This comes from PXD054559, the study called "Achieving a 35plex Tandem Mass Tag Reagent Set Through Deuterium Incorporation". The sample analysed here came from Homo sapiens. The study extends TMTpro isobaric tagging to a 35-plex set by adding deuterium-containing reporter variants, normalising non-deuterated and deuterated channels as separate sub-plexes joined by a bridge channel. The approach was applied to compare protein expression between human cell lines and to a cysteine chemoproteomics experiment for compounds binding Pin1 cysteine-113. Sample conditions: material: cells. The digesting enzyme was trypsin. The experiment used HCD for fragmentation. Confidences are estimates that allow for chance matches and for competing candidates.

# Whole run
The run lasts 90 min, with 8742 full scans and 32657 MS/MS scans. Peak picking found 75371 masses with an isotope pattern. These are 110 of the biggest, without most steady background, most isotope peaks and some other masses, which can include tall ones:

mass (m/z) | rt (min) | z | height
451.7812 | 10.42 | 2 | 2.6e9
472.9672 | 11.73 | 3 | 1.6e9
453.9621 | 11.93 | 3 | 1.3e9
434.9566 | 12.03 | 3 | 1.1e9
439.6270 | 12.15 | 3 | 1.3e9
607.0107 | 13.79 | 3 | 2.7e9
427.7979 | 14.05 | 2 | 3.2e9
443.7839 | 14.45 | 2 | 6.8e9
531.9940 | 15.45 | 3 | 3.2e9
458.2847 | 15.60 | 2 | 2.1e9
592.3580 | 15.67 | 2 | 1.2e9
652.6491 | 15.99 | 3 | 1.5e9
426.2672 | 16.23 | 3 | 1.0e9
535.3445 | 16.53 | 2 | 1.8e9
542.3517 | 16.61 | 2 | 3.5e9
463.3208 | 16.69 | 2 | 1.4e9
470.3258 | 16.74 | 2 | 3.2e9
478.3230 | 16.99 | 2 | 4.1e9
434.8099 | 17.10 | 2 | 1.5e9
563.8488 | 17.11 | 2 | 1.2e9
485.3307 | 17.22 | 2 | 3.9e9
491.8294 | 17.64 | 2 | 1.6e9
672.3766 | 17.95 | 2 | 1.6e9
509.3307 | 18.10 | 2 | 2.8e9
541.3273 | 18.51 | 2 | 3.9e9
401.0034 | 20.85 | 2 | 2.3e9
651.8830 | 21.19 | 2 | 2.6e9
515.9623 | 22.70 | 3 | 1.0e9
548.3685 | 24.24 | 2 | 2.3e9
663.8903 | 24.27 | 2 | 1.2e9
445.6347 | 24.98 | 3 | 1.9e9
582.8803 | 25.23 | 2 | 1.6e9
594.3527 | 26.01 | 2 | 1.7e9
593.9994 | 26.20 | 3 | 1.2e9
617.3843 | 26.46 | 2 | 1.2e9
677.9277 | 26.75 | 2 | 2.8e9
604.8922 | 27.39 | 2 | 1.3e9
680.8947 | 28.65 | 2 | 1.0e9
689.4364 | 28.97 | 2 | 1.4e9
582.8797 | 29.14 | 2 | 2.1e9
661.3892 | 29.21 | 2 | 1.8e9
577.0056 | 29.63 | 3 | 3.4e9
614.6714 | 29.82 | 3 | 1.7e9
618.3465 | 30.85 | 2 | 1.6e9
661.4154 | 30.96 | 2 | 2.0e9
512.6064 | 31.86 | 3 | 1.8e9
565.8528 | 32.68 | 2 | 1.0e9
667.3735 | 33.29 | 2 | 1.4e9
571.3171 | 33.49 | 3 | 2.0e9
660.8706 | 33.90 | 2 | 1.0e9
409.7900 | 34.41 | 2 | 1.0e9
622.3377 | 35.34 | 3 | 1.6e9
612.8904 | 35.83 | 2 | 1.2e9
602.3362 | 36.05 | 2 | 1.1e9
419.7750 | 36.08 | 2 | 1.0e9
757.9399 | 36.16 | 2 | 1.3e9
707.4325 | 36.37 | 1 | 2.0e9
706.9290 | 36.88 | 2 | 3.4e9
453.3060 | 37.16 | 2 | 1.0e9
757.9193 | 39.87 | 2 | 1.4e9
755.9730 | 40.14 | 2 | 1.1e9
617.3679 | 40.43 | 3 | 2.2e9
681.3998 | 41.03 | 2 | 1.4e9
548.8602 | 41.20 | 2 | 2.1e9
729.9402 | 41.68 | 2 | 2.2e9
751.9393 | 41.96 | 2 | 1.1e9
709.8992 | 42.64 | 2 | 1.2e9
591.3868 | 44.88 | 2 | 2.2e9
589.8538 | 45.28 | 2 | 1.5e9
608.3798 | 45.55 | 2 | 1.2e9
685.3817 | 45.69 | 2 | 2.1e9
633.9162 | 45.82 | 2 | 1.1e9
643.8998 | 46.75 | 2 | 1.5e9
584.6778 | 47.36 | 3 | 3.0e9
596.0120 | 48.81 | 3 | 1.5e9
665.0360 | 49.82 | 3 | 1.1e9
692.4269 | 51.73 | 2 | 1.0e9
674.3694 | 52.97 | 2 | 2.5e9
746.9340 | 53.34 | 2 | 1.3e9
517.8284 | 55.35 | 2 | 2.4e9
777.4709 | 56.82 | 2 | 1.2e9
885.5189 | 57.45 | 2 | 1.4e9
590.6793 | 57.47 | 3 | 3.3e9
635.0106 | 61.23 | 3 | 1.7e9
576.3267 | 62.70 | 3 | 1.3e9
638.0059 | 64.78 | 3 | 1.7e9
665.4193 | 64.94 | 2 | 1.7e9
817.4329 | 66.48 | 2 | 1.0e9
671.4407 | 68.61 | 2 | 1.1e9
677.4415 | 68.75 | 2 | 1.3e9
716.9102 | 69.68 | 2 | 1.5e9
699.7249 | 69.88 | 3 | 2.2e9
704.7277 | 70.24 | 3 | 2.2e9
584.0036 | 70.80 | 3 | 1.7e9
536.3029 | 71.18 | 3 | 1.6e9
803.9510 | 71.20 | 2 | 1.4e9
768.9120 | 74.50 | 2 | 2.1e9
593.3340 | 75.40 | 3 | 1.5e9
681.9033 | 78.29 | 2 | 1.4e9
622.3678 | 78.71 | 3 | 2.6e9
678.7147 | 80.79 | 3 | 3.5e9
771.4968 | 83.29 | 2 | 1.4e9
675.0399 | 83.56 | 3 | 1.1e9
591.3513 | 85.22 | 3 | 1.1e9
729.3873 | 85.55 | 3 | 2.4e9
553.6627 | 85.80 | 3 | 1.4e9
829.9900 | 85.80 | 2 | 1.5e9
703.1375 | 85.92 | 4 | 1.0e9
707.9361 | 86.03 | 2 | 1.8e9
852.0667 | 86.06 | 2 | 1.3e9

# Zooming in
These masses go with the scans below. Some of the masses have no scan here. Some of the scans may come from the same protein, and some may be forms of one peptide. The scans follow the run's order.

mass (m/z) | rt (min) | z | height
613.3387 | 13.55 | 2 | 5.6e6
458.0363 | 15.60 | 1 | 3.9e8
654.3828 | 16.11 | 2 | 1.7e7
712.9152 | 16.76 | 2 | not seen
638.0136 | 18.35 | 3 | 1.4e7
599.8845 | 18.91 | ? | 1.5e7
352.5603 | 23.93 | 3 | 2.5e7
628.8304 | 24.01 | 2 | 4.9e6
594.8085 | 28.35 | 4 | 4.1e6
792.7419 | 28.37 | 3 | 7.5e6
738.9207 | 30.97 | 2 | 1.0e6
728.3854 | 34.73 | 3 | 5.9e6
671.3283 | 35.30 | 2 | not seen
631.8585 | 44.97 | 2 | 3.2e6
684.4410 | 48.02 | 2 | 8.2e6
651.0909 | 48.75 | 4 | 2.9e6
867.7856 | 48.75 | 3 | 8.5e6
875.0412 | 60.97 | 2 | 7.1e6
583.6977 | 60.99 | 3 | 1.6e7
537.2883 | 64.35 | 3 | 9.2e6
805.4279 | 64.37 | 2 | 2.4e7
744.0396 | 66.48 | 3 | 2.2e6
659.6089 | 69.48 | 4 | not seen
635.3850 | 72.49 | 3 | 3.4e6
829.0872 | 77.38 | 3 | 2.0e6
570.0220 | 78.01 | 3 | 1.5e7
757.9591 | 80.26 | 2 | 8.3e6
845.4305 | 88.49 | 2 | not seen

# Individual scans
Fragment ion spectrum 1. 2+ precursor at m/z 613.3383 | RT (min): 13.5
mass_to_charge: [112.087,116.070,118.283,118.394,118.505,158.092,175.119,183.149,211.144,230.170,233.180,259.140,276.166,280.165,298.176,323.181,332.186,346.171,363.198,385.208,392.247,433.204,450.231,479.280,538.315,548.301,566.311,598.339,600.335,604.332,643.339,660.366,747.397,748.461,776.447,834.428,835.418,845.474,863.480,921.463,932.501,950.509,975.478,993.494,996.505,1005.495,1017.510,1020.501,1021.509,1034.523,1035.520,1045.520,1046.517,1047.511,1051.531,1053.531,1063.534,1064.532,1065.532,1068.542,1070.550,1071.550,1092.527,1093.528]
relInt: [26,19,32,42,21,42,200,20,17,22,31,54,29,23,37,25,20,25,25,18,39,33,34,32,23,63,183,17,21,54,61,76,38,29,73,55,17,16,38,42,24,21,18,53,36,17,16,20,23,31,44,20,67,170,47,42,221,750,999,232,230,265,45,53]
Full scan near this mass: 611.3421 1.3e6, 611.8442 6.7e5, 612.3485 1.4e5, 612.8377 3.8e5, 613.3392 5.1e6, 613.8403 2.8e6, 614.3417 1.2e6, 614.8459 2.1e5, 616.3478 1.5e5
Candidates:
- [+304.2071]-SSSPLSSTR - near certain, 99%
Peak labels: 175.119 is y1+, 276.166 is y2+, 363.198 is y3+, 450.231 is y4+, 660.366 is y6+, 747.397 is y7+, 834.428 is y8+, 392.247 is b1+, 479.280 is b2+, 566.311 is b3+, 776.447 is b5+, 863.480 is b6+, 950.509 is b7+, 158.092 is y1-NH3+, 259.140 is y2-NH3+, 346.171 is y3-NH3+, 433.204 is y4-NH3+, 643.339 is y6-NH3+, 548.301 is b3-H2O+, 845.474 is b6-H2O+, 932.501 is b7-H2O+, 538.315 is a3+, 604.332 is p-H2O++, 280.165 is internal-SPL-H2O, 298.176 is internal-SPL, 385.208 is internal-SSPL, 112.087 is immonium R-NH3

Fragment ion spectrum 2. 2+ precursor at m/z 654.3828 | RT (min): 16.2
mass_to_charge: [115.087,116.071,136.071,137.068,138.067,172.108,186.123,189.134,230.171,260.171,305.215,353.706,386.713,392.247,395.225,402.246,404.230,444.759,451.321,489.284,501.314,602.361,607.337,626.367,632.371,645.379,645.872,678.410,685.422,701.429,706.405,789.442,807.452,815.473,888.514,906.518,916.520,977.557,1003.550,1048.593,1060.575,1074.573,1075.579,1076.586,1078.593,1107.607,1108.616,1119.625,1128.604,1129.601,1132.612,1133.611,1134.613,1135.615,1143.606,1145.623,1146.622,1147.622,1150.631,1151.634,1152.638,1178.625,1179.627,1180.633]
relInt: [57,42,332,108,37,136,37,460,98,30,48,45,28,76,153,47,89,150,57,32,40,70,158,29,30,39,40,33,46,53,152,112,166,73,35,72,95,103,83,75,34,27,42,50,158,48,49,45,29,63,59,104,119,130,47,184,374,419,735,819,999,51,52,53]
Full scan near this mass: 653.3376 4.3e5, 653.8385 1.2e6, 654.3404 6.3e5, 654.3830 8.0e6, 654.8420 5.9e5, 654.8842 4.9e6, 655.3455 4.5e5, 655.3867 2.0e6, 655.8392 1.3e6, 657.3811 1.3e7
Candidates:
- [+304.2071]-STNVTVAAAR[+14.0157] - very likely, 90%
Peak labels: 189.134 is y1+, 260.171 is y2+, 402.246 is y4+, 501.314 is y5+, 602.361 is y6+, 701.429 is y7+, 815.473 is y8+, 916.520 is y9+, 392.247 is b1+, 607.337 is b3+, 706.405 is b4+, 807.452 is b5+, 906.518 is b6+, 977.557 is b7+, 1048.593 is b8+, 1119.625 is b9+, 172.108 is y1-NH3+, 789.442 is b5-H2O+, 888.514 is b6-H2O+, 678.410 is a4+, 645.379 is p-H2O++, 645.872 is p-NH3++, 305.215 is cleaved tag

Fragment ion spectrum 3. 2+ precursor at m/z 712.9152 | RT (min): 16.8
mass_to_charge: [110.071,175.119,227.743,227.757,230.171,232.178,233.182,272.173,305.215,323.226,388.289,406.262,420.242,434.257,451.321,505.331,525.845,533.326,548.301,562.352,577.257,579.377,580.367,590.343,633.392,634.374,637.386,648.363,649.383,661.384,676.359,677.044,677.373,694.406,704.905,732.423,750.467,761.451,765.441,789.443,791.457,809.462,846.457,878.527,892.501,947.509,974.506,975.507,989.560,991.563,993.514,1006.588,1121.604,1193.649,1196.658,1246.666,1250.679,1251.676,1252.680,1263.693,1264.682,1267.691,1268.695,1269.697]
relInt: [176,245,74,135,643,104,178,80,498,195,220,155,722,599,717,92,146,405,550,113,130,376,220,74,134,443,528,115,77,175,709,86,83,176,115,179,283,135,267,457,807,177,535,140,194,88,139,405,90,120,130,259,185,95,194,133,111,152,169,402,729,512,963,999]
Candidates:
- [+304.2071]-EVTPDQK[+304.2071] - near certain, 99%
Peak labels: 451.321 is y1+, 579.377 is y2+, 694.406 is y3+, 791.457 is y4+, 892.501 is y5+, 434.257 is b1+, 533.326 is b2+, 634.374 is b3+, 846.457 is b5+, 974.506 is b6+, 562.352 is y2-NH3+, 677.373 is y3-NH3+, 406.262 is a1+, 505.331 is a2+, 305.215 is cleaved tag
Probably mixed in: [+304.2071]-DQQIGEK[+304.2071] [z=2] - 548.301 is b2+, 580.367 is y2+, 637.386 is y3+, 676.359 is b3+, 750.467 is y4+, 789.443 is b4+, 878.527 is y5+, 975.507 is b6+, 1006.588 is y6+

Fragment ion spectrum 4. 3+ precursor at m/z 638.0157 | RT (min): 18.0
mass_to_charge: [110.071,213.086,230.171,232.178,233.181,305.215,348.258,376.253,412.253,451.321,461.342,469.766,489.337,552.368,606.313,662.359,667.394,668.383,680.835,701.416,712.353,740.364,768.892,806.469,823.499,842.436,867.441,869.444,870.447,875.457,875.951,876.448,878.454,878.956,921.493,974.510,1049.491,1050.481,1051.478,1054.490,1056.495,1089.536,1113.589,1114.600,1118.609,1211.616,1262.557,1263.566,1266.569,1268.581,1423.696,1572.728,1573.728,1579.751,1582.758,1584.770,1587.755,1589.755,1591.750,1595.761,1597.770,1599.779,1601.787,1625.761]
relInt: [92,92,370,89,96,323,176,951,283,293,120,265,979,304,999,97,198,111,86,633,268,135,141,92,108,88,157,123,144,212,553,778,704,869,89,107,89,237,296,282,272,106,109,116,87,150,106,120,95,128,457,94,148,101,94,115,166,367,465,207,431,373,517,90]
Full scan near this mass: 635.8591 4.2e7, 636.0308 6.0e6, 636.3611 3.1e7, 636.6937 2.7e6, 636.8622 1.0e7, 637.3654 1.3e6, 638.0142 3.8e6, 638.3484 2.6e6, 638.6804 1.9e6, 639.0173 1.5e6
Candidates:
- [+304.2071]-ALPDSGEDRDTK[+304.2071] - near certain, 99%
Peak labels: 451.321 is y1+, 552.368 is y2+, 667.394 is y3+, 823.499 is y4+, 412.253 is y4++, 469.766 is y5++, 1211.616 is y8+, 606.313 is y8++, 1423.696 is y10+, 712.353 is y10++, 768.892 is y11++, 376.253 is b1+, 489.337 is b2+, 701.416 is b4+, 974.510 is b7+, 1089.536 is b8+, 680.835 is b10++, 806.469 is y4-NH3+, 921.493 is y5-NH3+, 348.258 is a1+, 461.342 is a2+, 213.086 is internal-PD, 305.215 is cleaved tag

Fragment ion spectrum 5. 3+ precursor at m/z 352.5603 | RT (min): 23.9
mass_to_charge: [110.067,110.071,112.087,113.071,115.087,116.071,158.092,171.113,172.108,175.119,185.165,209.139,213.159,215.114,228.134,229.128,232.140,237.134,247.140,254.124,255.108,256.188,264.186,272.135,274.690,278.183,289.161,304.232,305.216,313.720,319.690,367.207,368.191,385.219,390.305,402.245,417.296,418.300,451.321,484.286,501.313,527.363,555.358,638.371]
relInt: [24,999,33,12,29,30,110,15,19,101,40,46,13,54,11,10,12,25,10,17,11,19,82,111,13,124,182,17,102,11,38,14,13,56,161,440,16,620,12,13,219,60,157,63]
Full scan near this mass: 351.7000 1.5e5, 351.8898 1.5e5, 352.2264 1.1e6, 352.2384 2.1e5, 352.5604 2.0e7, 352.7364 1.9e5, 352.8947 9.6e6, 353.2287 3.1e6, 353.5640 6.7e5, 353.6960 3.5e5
Candidates:
- [+304.2071]-LHVLGGR - very likely, 90%
- [+304.2071]-IHVLGGR - long shot, 5%
Mass alone cannot separate the I and L versions.
Peak labels, assuming the first: 175.119 is y1+, 232.140 is y2+, 289.161 is y3+, 402.245 is y4+, 501.313 is y5+, 638.371 is y6+, 319.690 is y6++, 418.300 is b1+, 555.358 is b2+, 278.183 is b2++, 158.092 is y1-NH3+, 215.114 is y2-NH3+, 272.135 is y3-NH3+, 385.219 is y4-NH3+, 484.286 is y5-NH3+, 390.305 is a1+, 527.363 is a2+, 171.113 is internal-LG, 185.165 is internal-VL-CO, 209.139 is internal-HV-CO, 213.159 is internal-VL, 228.134 is internal-LGG, 237.134 is internal-HV, 110.071 is immonium H, 112.087 is immonium R-NH3, 305.216 is cleaved tag

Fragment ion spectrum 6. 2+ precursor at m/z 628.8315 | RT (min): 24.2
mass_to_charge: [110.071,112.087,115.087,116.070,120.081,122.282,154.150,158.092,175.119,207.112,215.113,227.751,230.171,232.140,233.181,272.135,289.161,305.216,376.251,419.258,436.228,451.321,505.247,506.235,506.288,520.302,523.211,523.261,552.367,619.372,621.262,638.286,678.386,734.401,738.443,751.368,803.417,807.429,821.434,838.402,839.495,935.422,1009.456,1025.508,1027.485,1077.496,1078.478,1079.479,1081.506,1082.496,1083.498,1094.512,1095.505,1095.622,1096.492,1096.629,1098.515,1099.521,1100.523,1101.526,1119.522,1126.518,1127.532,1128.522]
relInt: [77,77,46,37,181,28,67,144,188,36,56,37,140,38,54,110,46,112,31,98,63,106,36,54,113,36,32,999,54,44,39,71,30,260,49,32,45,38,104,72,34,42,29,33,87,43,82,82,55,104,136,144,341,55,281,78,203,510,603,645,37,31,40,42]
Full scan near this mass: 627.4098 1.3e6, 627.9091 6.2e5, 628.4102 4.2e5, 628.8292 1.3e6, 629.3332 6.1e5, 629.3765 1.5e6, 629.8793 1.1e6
Candidates:
- [+304.2071]-NSLDSFGGR - near certain, 99%
Peak labels: 175.119 is y1+, 232.140 is y2+, 289.161 is y3+, 436.228 is y4+, 523.261 is y5+, 638.286 is y6+, 751.368 is y7+, 838.402 is y8+, 419.258 is b1+, 506.288 is b2+, 619.372 is b3+, 734.401 is b4+, 821.434 is b5+, 1025.508 is b7+, 158.092 is y1-NH3+, 215.113 is y2-NH3+, 272.135 is y3-NH3+, 505.247 is y5-H2O+, 506.235 is y5-NH3+, 621.262 is y6-NH3+, 803.417 is b5-H2O+, 112.087 is immonium R-NH3, 120.081 is immonium F, 305.216 is cleaved tag

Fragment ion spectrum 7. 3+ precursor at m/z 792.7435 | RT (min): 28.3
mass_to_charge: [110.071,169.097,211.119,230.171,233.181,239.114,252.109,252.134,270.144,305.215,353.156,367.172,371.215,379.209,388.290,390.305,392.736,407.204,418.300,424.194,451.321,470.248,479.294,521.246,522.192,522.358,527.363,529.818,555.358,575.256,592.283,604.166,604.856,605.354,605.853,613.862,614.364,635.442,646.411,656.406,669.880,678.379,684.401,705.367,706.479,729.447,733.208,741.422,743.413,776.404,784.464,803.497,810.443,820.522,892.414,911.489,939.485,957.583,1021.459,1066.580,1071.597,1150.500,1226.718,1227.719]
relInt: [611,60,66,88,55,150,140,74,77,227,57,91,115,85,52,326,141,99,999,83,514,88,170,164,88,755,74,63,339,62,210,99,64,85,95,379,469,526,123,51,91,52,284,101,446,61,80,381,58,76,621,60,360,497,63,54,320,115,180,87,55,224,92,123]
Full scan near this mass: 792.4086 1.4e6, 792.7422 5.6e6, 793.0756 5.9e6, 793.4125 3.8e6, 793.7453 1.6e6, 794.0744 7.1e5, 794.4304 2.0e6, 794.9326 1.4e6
Candidates:
- [+304.2071]-IHEGC[+47.9847]EEPATHNALAK[+304.2071] - very likely, 90%
Peak labels: 451.321 is y1+, 522.358 is y2+, 635.442 is y3+, 706.479 is y4+, 820.522 is y5+, 957.583 is y6+, 479.294 is y6++, 529.818 is y7++, 1226.718 is y9+, 613.862 is y9++, 678.379 is y10++, 418.300 is b1+, 555.358 is b2+, 684.401 is b3+, 741.422 is b4+, 371.215 is b4++, 892.414 is b5+, 1021.459 is b6+, 1150.500 is b7+, 803.497 is y5-NH3+, 604.856 is y9-H2O++, 605.354 is y9-NH3++, 390.305 is a1+, 527.363 is a2+, 656.406 is a3+, 169.097 is internal-PA, 211.119 is internal-TH-CO, 239.114 is internal-TH, 252.109 is internal-HN, 252.134 is internal-PAT-H2O, 270.144 is internal-PAT, 353.156 is internal-THN, 407.204 is internal-PATH, 424.194 is internal-ATHN, 521.246 is internal-PATHN, 592.283 is internal-PATHNA, 110.071 is immonium H, 305.215 is cleaved tag, 605.853 is y9-NH3++ isotope, 614.364 is y9++ isotope, 1227.719 is y9+ isotope

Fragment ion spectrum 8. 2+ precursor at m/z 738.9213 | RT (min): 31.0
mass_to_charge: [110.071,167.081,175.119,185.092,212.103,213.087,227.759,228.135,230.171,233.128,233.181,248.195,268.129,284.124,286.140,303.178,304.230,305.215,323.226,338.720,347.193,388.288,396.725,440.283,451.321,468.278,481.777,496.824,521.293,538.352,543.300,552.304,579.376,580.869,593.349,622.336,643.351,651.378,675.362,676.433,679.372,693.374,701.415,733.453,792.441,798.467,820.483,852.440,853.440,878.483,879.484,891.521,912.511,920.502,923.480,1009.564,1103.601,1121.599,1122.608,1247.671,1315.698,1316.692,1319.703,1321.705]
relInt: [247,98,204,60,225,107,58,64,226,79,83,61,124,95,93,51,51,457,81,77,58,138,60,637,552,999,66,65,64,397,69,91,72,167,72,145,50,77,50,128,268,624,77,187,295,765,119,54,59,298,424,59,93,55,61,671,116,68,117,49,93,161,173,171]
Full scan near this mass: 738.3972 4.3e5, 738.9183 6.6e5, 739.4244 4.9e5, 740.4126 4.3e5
Candidates:
- [+304.2071]-YPNPYSK[+304.2071] - near certain, 99%
Peak labels: 451.321 is y1+, 538.352 is y2+, 701.415 is y3+, 798.467 is y4+, 912.511 is y5+, 1009.564 is y6+, 468.278 is b1+, 679.372 is b3+, 440.283 is a1+, 651.378 is a3+, 305.215 is cleaved tag
Probably mixed in: [+304.2071]-TDTAVQATGSVPSTPIAHR [z=3] - 175.119 is y1+, 521.293 is b2+, 593.349 is y5+, 622.336 is b3+, 693.374 is b4+, 792.441 is b5+, 878.483 is y8+, 920.502 is b6+, 1121.599 is y11+

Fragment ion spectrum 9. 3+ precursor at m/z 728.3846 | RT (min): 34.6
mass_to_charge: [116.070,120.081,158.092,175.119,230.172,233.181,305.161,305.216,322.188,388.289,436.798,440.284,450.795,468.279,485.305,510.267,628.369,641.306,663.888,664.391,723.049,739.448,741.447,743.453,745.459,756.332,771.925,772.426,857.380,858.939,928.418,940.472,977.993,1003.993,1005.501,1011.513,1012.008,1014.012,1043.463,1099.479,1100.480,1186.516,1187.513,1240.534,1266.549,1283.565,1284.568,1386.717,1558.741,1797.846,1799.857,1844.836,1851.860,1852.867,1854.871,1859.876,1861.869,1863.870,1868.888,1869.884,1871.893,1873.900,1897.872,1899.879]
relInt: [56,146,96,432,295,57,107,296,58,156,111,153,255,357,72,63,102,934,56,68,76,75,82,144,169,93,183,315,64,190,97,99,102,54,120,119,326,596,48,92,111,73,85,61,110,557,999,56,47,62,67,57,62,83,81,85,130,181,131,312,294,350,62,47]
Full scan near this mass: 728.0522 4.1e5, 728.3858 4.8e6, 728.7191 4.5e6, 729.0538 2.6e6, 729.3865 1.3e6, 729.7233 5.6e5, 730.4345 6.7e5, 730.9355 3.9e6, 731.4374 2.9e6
Candidates:
- [+304.2071]-YK[+304.2071]PSGNATDMSTFR - near certain, 99%
Peak labels: 175.119 is y1+, 322.188 is y2+, 510.267 is y4+, 641.306 is y5+, 756.332 is y6+, 857.380 is y7+, 928.418 is y8+, 1099.479 is y10+, 1186.516 is y11+, 1283.565 is y12+, 468.279 is b1+, 450.795 is b2++, 628.369 is b6++, 663.888 is b7++, 771.925 is b9++, 158.092 is y1-NH3+, 305.161 is y2-NH3+, 1266.549 is y12-NH3+, 440.284 is a1+, 120.081 is immonium F, 305.216 is cleaved tag, 664.391 is b7++ isotope, 772.426 is b9++ isotope, 1100.480 is y10+ isotope, 1187.513 is y11+ isotope

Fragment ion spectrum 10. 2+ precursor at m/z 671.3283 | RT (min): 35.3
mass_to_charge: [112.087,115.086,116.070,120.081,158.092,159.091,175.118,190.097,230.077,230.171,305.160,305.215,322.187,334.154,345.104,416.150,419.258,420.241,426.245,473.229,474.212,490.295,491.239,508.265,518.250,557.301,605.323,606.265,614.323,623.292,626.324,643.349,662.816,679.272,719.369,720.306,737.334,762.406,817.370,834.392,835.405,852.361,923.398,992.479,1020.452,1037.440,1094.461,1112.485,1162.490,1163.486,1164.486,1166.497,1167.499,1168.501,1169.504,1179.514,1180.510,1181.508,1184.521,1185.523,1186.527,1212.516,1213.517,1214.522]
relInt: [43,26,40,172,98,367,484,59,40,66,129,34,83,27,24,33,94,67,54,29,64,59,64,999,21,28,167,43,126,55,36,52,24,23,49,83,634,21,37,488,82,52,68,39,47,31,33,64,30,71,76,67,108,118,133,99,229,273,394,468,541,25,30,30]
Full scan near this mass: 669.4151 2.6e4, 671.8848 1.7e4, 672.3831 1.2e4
Candidates:
- [+304.2071]-NADNDWFR - near certain, 99%
Peak labels: 175.118 is y1+, 322.187 is y2+, 508.265 is y3+, 623.292 is y4+, 737.334 is y5+, 852.361 is y6+, 923.398 is y7+, 419.258 is b1+, 490.295 is b2+, 605.323 is b3+, 719.369 is b4+, 834.392 is b5+, 158.092 is y1-NH3+, 305.160 is y2-NH3+, 491.239 is y3-NH3+, 606.265 is y4-NH3+, 720.306 is y5-NH3+, 817.370 is b5-NH3+, 662.816 is p-NH3++, 230.077 is internal-DN, 334.154 is internal-WF, 345.104 is internal-DND, 112.087 is immonium R-NH3, 120.081 is immonium F, 159.091 is immonium W, 305.215 is cleaved tag

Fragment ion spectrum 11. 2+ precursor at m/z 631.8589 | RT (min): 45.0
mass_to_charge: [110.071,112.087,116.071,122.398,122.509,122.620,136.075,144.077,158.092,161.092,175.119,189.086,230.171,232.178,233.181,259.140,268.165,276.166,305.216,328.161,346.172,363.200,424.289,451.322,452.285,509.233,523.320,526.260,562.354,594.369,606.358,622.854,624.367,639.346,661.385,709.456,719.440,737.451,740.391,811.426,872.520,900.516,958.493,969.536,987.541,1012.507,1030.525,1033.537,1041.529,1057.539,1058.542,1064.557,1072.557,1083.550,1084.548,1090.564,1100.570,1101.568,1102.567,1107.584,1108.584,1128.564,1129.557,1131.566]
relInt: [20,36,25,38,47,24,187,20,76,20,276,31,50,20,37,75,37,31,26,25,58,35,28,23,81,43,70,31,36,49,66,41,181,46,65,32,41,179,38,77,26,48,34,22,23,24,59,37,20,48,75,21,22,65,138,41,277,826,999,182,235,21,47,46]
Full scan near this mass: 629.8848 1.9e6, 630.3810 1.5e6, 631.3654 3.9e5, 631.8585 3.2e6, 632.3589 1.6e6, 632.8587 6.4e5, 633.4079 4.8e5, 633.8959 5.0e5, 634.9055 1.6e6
Candidates:
- [+304.2071]-FATLYSTR - near certain, 99%
Peak labels: 175.119 is y1+, 276.166 is y2+, 363.200 is y3+, 526.260 is y4+, 639.346 is y5+, 740.391 is y6+, 811.426 is y7+, 452.285 is b1+, 523.320 is b2+, 624.367 is b3+, 737.451 is b4+, 900.516 is b5+, 987.541 is b6+, 158.092 is y1-NH3+, 259.140 is y2-NH3+, 346.172 is y3-NH3+, 509.233 is y4-NH3+, 606.358 is b3-H2O+, 719.440 is b4-H2O+, 969.536 is b6-H2O+, 424.289 is a1+, 709.456 is a4+, 872.520 is a5+, 622.854 is p-H2O++, 112.087 is immonium R-NH3, 136.075 is immonium Y, 305.216 is cleaved tag

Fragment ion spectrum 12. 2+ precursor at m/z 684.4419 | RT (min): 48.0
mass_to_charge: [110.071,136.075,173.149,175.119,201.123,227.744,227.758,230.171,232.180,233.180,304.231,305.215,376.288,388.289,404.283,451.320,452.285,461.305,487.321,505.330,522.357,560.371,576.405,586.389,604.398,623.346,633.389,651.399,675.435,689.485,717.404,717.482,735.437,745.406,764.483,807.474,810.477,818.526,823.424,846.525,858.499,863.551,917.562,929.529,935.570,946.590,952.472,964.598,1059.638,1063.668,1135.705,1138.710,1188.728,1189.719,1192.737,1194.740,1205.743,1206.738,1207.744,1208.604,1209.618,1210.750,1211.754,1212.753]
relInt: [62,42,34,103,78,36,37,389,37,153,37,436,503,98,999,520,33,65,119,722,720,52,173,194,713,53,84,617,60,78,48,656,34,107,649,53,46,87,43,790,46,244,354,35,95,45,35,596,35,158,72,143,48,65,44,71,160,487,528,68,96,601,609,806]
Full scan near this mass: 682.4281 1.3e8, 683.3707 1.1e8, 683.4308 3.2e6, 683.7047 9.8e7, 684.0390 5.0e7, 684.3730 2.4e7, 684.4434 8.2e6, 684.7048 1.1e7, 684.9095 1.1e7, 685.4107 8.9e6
Candidates:
- [+304.2071]-VTVLEAK[+304.2071] - near certain, 99%
Peak labels: 451.320 is y1+, 522.357 is y2+, 651.399 is y3+, 764.483 is y4+, 863.551 is y5+, 964.598 is y6+, 404.283 is b1+, 505.330 is b2+, 604.398 is b3+, 717.482 is b4+, 846.525 is b5+, 917.562 is b6+, 633.389 is y3-H2O+, 946.590 is y6-H2O+, 487.321 is b2-H2O+, 586.389 is b3-H2O+, 376.288 is a1+, 576.405 is a3+, 689.485 is a4+, 818.526 is a5+, 675.435 is p-H2O++, 201.123 is internal-TV, 305.215 is cleaved tag

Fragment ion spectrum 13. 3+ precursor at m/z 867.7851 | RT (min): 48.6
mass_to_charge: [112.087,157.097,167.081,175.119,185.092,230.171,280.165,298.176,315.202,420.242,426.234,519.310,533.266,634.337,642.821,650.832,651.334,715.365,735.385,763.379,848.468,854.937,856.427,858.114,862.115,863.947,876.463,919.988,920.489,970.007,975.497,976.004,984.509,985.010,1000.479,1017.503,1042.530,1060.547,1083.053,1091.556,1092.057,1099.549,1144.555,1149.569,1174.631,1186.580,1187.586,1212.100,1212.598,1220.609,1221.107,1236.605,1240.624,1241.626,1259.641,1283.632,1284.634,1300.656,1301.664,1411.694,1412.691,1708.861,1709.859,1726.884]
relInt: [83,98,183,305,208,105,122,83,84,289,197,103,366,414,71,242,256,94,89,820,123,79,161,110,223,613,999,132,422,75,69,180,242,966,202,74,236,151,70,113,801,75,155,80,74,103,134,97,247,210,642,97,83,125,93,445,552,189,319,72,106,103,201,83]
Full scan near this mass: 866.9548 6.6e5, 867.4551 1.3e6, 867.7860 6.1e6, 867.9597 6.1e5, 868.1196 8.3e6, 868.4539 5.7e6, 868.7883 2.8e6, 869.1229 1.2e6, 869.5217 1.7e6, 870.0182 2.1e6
Candidates:
- [+304.2071]-DVDELPSLQPSVGSPSRPSSSR - very likely, 90%
Peak labels: 175.119 is y1+, 533.266 is y5+, 1017.503 is y10+, 1300.656 is y13+, 650.832 is y13++, 919.988 is y18++, 984.509 is y19++, 1091.556 is y21++, 420.242 is b1+, 519.310 is b2+, 634.337 is b3+, 763.379 is b4+, 876.463 is b5+, 1060.547 is b7+, 856.427 is y8-NH3+, 1000.479 is y10-NH3+, 1099.549 is y11-NH3+, 1186.580 is y12-NH3+, 1283.632 is y13-NH3+, 1411.694 is y14-NH3+, 1708.861 is y17-NH3+, 854.937 is y17-NH3++, 975.497 is y19-H2O++, 976.004 is y19-NH3++, 1083.053 is y21-NH3++, 1042.530 is b7-H2O+, 735.385 is a4+, 848.468 is a5+, 862.115 is p-NH3+++, 157.097 is internal-VG, 167.081 is internal-PS-H2O, 185.092 is internal-PS, 280.165 is internal-LPS-H2O, 298.176 is internal-LPS, 426.234 is internal-PSLQ, 112.087 is immonium R-NH3, 651.334 is y13++ isotope, 1187.586 is y12-NH3+ isotope, 1284.634 is y13-NH3+ isotope, 1412.691 is y14-NH3+ isotope, 1709.859 is y17-NH3+ isotope

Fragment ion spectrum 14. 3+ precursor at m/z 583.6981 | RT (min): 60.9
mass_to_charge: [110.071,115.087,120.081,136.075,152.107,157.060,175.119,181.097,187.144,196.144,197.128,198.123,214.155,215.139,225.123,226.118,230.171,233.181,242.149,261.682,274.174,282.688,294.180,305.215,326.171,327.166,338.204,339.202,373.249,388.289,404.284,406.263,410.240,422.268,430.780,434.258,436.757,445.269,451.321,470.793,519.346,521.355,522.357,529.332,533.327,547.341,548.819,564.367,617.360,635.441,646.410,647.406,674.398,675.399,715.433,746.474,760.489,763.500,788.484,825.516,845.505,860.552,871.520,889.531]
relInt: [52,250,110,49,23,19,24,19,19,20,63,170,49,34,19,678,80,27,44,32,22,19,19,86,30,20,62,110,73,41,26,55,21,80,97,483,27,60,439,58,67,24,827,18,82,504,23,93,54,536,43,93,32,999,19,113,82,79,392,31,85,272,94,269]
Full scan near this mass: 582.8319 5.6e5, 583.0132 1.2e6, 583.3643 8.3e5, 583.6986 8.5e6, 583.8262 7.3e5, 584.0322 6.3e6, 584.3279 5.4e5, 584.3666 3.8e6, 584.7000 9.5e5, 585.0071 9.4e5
Candidates:
- [+304.2071]-EIQLTPQIAK[+304.2071] - near certain, 99%
Peak labels: 451.321 is y1+, 522.357 is y2+, 261.682 is y2++, 635.441 is y3+, 763.500 is y4+, 860.552 is y5+, 430.780 is y5++, 434.258 is b1+, 547.341 is b2+, 675.399 is b3+, 788.484 is b4+, 889.531 is b5+, 746.474 is y4-NH3+, 422.268 is y5-NH3++, 529.332 is b2-H2O+, 871.520 is b5-H2O+, 406.263 is a1+, 519.346 is a2+, 647.406 is a3+, 760.489 is a4+, 187.144 is internal-LT-CO, 197.128 is internal-LT-H2O, 198.123 is internal-PQ-CO, 214.155 is internal-IQ-CO, 215.139 is internal-LT, 226.118 is internal-PQ, 242.149 is internal-IQ, 327.166 is internal-TPQ, 339.202 is internal-PQI, 410.240 is internal-PQIA, 305.215 is cleaved tag

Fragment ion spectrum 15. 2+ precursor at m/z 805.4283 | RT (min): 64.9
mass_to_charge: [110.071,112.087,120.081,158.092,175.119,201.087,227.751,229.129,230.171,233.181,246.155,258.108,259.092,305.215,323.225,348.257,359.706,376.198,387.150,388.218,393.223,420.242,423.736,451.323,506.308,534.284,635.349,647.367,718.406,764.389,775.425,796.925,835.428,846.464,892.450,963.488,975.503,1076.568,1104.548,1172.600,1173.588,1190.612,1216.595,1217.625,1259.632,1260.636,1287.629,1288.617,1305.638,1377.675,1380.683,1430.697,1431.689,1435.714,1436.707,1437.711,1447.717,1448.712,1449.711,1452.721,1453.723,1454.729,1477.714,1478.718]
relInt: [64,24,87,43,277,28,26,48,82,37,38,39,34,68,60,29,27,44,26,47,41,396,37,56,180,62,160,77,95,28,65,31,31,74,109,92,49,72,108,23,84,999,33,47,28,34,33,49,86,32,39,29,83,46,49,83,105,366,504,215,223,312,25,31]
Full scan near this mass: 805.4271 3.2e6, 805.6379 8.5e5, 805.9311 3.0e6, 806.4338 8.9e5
Candidates:
- [+304.2071]-N[+0.9840]NLAGAEELFAR - near certain, 99%
Peak labels: 175.119 is y1+, 246.155 is y2+, 393.223 is y3+, 506.308 is y4+, 635.349 is y5+, 764.389 is y6+, 835.428 is y7+, 892.450 is y8+, 963.488 is y9+, 1076.568 is y10+, 1190.612 is y11+, 420.242 is b1+, 534.284 is b2+, 647.367 is b3+, 718.406 is b4+, 775.425 is b5+, 846.464 is b6+, 975.503 is b7+, 1104.548 is b8+, 1217.625 is b9+, 158.092 is y1-NH3+, 229.129 is y2-NH3+, 376.198 is y3-NH3+, 1172.600 is y11-H2O+, 1173.588 is y11-NH3+, 201.087 is internal-AE, 258.108 is internal-GAE, 259.092 is internal-EE, 387.150 is internal-GAEE, 112.087 is immonium R-NH3, 120.081 is immonium F, 305.215 is cleaved tag

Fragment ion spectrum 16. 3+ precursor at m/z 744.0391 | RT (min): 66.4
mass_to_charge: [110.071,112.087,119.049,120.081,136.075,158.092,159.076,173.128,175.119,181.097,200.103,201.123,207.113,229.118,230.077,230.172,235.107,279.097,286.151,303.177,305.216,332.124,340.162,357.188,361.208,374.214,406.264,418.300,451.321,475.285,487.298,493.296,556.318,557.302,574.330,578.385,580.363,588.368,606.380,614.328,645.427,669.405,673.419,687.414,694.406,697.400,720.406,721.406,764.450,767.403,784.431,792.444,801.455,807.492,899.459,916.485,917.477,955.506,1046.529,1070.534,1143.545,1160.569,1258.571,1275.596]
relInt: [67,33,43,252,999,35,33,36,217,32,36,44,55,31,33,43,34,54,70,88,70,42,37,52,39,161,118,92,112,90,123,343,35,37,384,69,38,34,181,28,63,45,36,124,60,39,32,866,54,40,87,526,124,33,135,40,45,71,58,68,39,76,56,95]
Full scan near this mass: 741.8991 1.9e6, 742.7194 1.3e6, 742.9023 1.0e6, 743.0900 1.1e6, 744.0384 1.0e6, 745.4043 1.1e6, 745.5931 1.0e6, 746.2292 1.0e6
Candidates: not identified

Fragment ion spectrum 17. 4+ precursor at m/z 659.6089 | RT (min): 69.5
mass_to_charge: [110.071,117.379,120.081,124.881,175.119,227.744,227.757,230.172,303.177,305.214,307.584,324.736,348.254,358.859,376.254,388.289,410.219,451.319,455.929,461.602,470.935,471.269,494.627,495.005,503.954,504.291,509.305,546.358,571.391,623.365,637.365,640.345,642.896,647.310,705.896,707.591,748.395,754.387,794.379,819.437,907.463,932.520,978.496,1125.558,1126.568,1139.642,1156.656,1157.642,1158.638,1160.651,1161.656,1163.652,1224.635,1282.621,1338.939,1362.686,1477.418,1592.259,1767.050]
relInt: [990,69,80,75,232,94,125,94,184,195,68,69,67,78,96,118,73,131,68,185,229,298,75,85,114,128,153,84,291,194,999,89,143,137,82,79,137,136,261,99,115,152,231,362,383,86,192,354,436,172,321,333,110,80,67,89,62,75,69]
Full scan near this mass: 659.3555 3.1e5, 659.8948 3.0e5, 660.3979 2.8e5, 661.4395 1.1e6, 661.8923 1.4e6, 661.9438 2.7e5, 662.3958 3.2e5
Candidates:
- [+304.2071]-GFMSNK[+304.2071]HVFAIFNTEQR with an M+1 precursor - near certain, 99%
Peak labels: 175.119 is y1+, 303.177 is y2+, 647.310 is y5+, 794.379 is y6+, 907.463 is y7+, 978.496 is y8+, 1125.558 is y9+, 1224.635 is y10+, 509.305 is b2+, 640.345 is b3+, 637.365 is b6++, 705.896 is b7++, 470.935 is b7+++, 503.954 is b8+++, 110.071 is immonium H, 120.081 is immonium F, 305.214 is cleaved tag, 471.269 is b7+++ isotope, 504.291 is b8+++ isotope, 1126.568 is y9+ isotope

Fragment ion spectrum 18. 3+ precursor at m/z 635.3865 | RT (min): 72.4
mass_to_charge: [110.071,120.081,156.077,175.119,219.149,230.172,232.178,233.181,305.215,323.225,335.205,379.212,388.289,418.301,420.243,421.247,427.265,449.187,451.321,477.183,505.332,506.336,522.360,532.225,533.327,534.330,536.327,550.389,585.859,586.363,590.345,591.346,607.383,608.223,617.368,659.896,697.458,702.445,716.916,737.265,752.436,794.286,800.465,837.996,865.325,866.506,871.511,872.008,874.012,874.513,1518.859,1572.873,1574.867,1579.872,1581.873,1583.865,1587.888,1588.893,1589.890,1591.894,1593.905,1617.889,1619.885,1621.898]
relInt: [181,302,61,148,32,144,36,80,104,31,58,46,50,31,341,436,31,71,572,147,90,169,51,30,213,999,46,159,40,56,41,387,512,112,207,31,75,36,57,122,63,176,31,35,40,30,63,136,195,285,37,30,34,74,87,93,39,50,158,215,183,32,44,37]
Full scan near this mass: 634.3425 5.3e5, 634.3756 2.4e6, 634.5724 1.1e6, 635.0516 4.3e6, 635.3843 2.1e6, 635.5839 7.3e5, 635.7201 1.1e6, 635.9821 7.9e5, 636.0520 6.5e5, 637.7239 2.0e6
Candidates:
- [+304.2071]-GYK[+304.2071]NVFNALIR with an M+1 precursor - toss-up, 45%
Peak labels: 175.119 is y1+, 586.363 is y5+, 536.327 is b4++, 585.859 is b5++, 120.081 is immonium F, 305.215 is cleaved tag

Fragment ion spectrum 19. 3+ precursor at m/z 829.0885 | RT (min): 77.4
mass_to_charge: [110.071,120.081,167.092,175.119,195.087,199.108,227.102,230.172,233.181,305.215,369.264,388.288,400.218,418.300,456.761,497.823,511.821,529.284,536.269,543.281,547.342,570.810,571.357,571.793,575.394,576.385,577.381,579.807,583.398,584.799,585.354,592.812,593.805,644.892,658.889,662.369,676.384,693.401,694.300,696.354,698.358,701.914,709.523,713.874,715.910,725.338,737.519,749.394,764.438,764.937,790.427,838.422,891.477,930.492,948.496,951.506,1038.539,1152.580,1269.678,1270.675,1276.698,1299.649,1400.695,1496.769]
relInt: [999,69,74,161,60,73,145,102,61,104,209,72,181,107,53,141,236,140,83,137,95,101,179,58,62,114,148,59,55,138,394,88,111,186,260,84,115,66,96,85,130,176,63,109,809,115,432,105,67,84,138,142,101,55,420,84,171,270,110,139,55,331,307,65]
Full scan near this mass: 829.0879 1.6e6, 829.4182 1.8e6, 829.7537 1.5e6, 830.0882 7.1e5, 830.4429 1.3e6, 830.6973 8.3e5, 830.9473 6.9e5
Candidates:
- [+304.2071]-IEENTGHTFNSLLC[+57.0215]NLYR - near certain, 99%
Peak labels: 175.119 is y1+, 725.338 is y5+, 838.422 is y6+, 951.506 is y7+, 1038.539 is y8+, 1152.580 is y9+, 1299.649 is y10+, 1400.695 is y11+, 418.300 is b1+, 547.342 is b2+, 676.384 is b3+, 790.427 is b4+, 891.477 is b5+, 948.496 is b6+, 543.281 is b7++, 593.805 is b8++, 930.492 is b6-H2O+, 584.799 is b8-H2O++, 110.071 is immonium H, 120.081 is immonium F, 305.215 is cleaved tag

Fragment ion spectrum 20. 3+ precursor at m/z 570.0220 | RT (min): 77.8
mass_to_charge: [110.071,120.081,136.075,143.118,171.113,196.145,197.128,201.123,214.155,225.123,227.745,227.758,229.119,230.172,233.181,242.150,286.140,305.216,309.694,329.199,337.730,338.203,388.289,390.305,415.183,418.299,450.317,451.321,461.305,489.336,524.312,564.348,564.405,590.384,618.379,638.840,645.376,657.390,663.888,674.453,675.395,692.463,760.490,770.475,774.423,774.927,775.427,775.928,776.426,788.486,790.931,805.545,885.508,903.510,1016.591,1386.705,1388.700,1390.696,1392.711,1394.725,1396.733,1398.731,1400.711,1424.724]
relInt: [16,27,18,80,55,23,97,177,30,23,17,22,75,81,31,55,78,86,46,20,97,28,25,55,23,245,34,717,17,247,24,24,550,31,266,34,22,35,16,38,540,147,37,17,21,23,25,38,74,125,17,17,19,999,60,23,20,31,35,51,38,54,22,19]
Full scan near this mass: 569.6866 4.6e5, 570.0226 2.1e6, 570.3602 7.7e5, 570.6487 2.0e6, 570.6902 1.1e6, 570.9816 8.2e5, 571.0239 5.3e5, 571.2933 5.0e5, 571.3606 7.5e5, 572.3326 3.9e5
Candidates:
- [+304.2071]-LAEGLDIQLK[+304.2071] - near certain, 99%
Peak labels: 451.321 is y1+, 564.405 is y2+, 692.463 is y3+, 805.545 is y4+, 418.299 is b1+, 489.336 is b2+, 618.379 is b3+, 675.395 is b4+, 788.486 is b5+, 903.510 is b6+, 1016.591 is b7+, 674.453 is y3-H2O+, 657.390 is b4-H2O+, 770.475 is b5-H2O+, 885.508 is b6-H2O+, 390.305 is a1+, 590.384 is a3+, 760.490 is a5+, 564.348 is p-NH3+++, 143.118 is internal-GL-CO, 171.113 is internal-GL, 201.123 is internal-LD-CO, 214.155 is internal-IQ-CO, 229.119 is internal-LD, 242.150 is internal-IQ, 286.140 is internal-GLD, 415.183 is internal-EGLD, 305.216 is cleaved tag

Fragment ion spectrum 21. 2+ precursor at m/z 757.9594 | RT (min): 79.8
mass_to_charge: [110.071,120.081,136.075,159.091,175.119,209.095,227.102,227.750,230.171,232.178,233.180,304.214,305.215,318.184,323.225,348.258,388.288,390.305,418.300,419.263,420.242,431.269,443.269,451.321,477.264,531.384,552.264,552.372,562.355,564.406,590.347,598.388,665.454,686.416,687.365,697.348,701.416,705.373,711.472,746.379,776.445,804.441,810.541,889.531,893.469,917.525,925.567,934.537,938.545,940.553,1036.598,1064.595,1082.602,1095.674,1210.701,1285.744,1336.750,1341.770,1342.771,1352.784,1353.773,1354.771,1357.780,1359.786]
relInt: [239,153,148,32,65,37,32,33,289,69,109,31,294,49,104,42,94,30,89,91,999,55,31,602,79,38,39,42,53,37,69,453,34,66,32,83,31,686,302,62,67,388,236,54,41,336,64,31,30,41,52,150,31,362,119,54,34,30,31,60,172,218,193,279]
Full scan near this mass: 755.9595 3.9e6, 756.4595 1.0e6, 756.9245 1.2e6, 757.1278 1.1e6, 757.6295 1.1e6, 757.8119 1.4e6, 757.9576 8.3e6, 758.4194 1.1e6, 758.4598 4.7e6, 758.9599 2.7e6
Candidates:
- [+304.2071]-N[+0.9840]GLDVLFK[+304.2071] - near certain, 99%
Peak labels: 451.321 is y1+, 598.388 is y2+, 711.472 is y3+, 810.541 is y4+, 925.567 is y5+, 1095.674 is y7+, 420.242 is b1+, 477.264 is b2+, 590.347 is b3+, 705.373 is b4+, 804.441 is b5+, 917.525 is b6+, 1064.595 is b7+, 687.365 is b4-H2O+, 562.355 is a3+, 776.445 is a5+, 889.531 is a6+, 1036.598 is a7+, 120.081 is immonium F, 305.215 is cleaved tag

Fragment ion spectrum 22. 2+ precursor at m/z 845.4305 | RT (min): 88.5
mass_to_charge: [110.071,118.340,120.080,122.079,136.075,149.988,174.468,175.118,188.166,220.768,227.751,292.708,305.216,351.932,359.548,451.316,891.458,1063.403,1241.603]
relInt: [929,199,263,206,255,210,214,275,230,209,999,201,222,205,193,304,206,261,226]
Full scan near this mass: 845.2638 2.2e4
Candidates: unidentified

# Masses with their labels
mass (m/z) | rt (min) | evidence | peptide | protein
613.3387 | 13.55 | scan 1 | [+304.2071]-SSSPLSSTR | ENDOD1
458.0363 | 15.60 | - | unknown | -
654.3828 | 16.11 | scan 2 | [+304.2071]-STNVTVAAAR[+14.0157] | ZNF326
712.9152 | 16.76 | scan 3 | [+304.2071]-EVTPDQK[+304.2071] | PRELID1
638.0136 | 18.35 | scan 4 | [+304.2071]-ALPDSGEDRDTK[+304.2071] | STRN
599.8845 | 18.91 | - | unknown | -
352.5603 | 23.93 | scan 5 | [+304.2071]-LHVLGGR | HINT1 (or a close relative)
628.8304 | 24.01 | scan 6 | [+304.2071]-NSLDSFGGR | ZNF326
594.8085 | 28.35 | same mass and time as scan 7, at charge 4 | [+304.2071]-IHEGC[+47.9847]EEPATHNALAK[+304.2071] | CLTC
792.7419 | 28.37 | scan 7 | [+304.2071]-IHEGC[+47.9847]EEPATHNALAK[+304.2071] | CLTC
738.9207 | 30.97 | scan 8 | [+304.2071]-YPNPYSK[+304.2071] | PRELID1
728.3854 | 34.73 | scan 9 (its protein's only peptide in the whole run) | [+304.2071]-YK[+304.2071]PSGNATDMSTFR | IFT81 (rests on one peptide)
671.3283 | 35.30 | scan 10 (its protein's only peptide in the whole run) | [+304.2071]-NADNDWFR | UFC1 (rests on one peptide)
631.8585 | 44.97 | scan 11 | [+304.2071]-FATLYSTR | ENDOD1
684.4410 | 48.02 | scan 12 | [+304.2071]-VTVLEAK[+304.2071] | KDM1B
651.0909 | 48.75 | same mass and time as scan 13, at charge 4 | [+304.2071]-DVDELPSLQPSVGSPSRPSSSR | STRN
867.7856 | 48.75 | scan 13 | [+304.2071]-DVDELPSLQPSVGSPSRPSSSR | STRN
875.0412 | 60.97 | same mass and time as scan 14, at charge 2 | [+304.2071]-EIQLTPQIAK[+304.2071] | KDM1B
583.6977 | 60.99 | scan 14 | [+304.2071]-EIQLTPQIAK[+304.2071] | KDM1B
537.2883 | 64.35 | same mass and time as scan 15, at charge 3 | [+304.2071]-N[+0.9840]NLAGAEELFAR | CLTC
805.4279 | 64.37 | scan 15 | [+304.2071]-N[+0.9840]NLAGAEELFAR | CLTC
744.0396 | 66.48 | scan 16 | unknown | -
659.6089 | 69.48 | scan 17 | [+304.2071]-GFMSNK[+304.2071]HVFAIFNTEQR with an M+1 precursor | DNM2
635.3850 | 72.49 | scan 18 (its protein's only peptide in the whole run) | [+304.2071]-GYK[+304.2071]NVFNALIR with an M+1 precursor (only a guess) | SLC25A11, if the peptide is right (rests on one peptide)
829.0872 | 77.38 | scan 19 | [+304.2071]-IEENTGHTFNSLLC[+57.0215]NLYR | ALKBH3
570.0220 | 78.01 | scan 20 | [+304.2071]-LAEGLDIQLK[+304.2071] | KDM1B
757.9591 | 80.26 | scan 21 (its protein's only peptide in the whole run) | [+304.2071]-N[+0.9840]GLDVLFK[+304.2071] | SLC25A11 (rests on one peptide)
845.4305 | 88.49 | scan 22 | unknown | -

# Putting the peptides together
- Scans 1 and 11: 2 peptides of Endonuclease domain-containing 1 protein (ENDOD1, O94919). These scans cover residues 65-72 and 301-309 of its 500 residues.
- Scans 2 and 6: 2 peptides of DBIRD complex subunit ZNF326 (ZNF326, Q5BKZ1). These scans cover residues 117-125 and 226-235 of its 582 residues.
- Scans 3 and 8: 2 peptides of PRELI domain-containing protein 1, mitochondrial (PRELID1, Q9Y255). These scans cover residues 26-32 and 43-49 of its 219 residues.
- Scans 4 and 13: 2 peptides of Striatin (STRN, O43815). These scans cover residues 271-282 and 363-384 of its 780 residues.
- Scans 7 and 15: 2 peptides of Clathrin heavy chain 1 (CLTC, Q00610). These scans cover residues 355-366 and 866-881 of its 1675 residues.
- Scans 12, 14 and 20: 3 peptides of Lysine-specific histone demethylase 2 (KDM1B, Q8NB78). These scans cover residues 156-165, 408-414 and 586-595 of its 822 residues.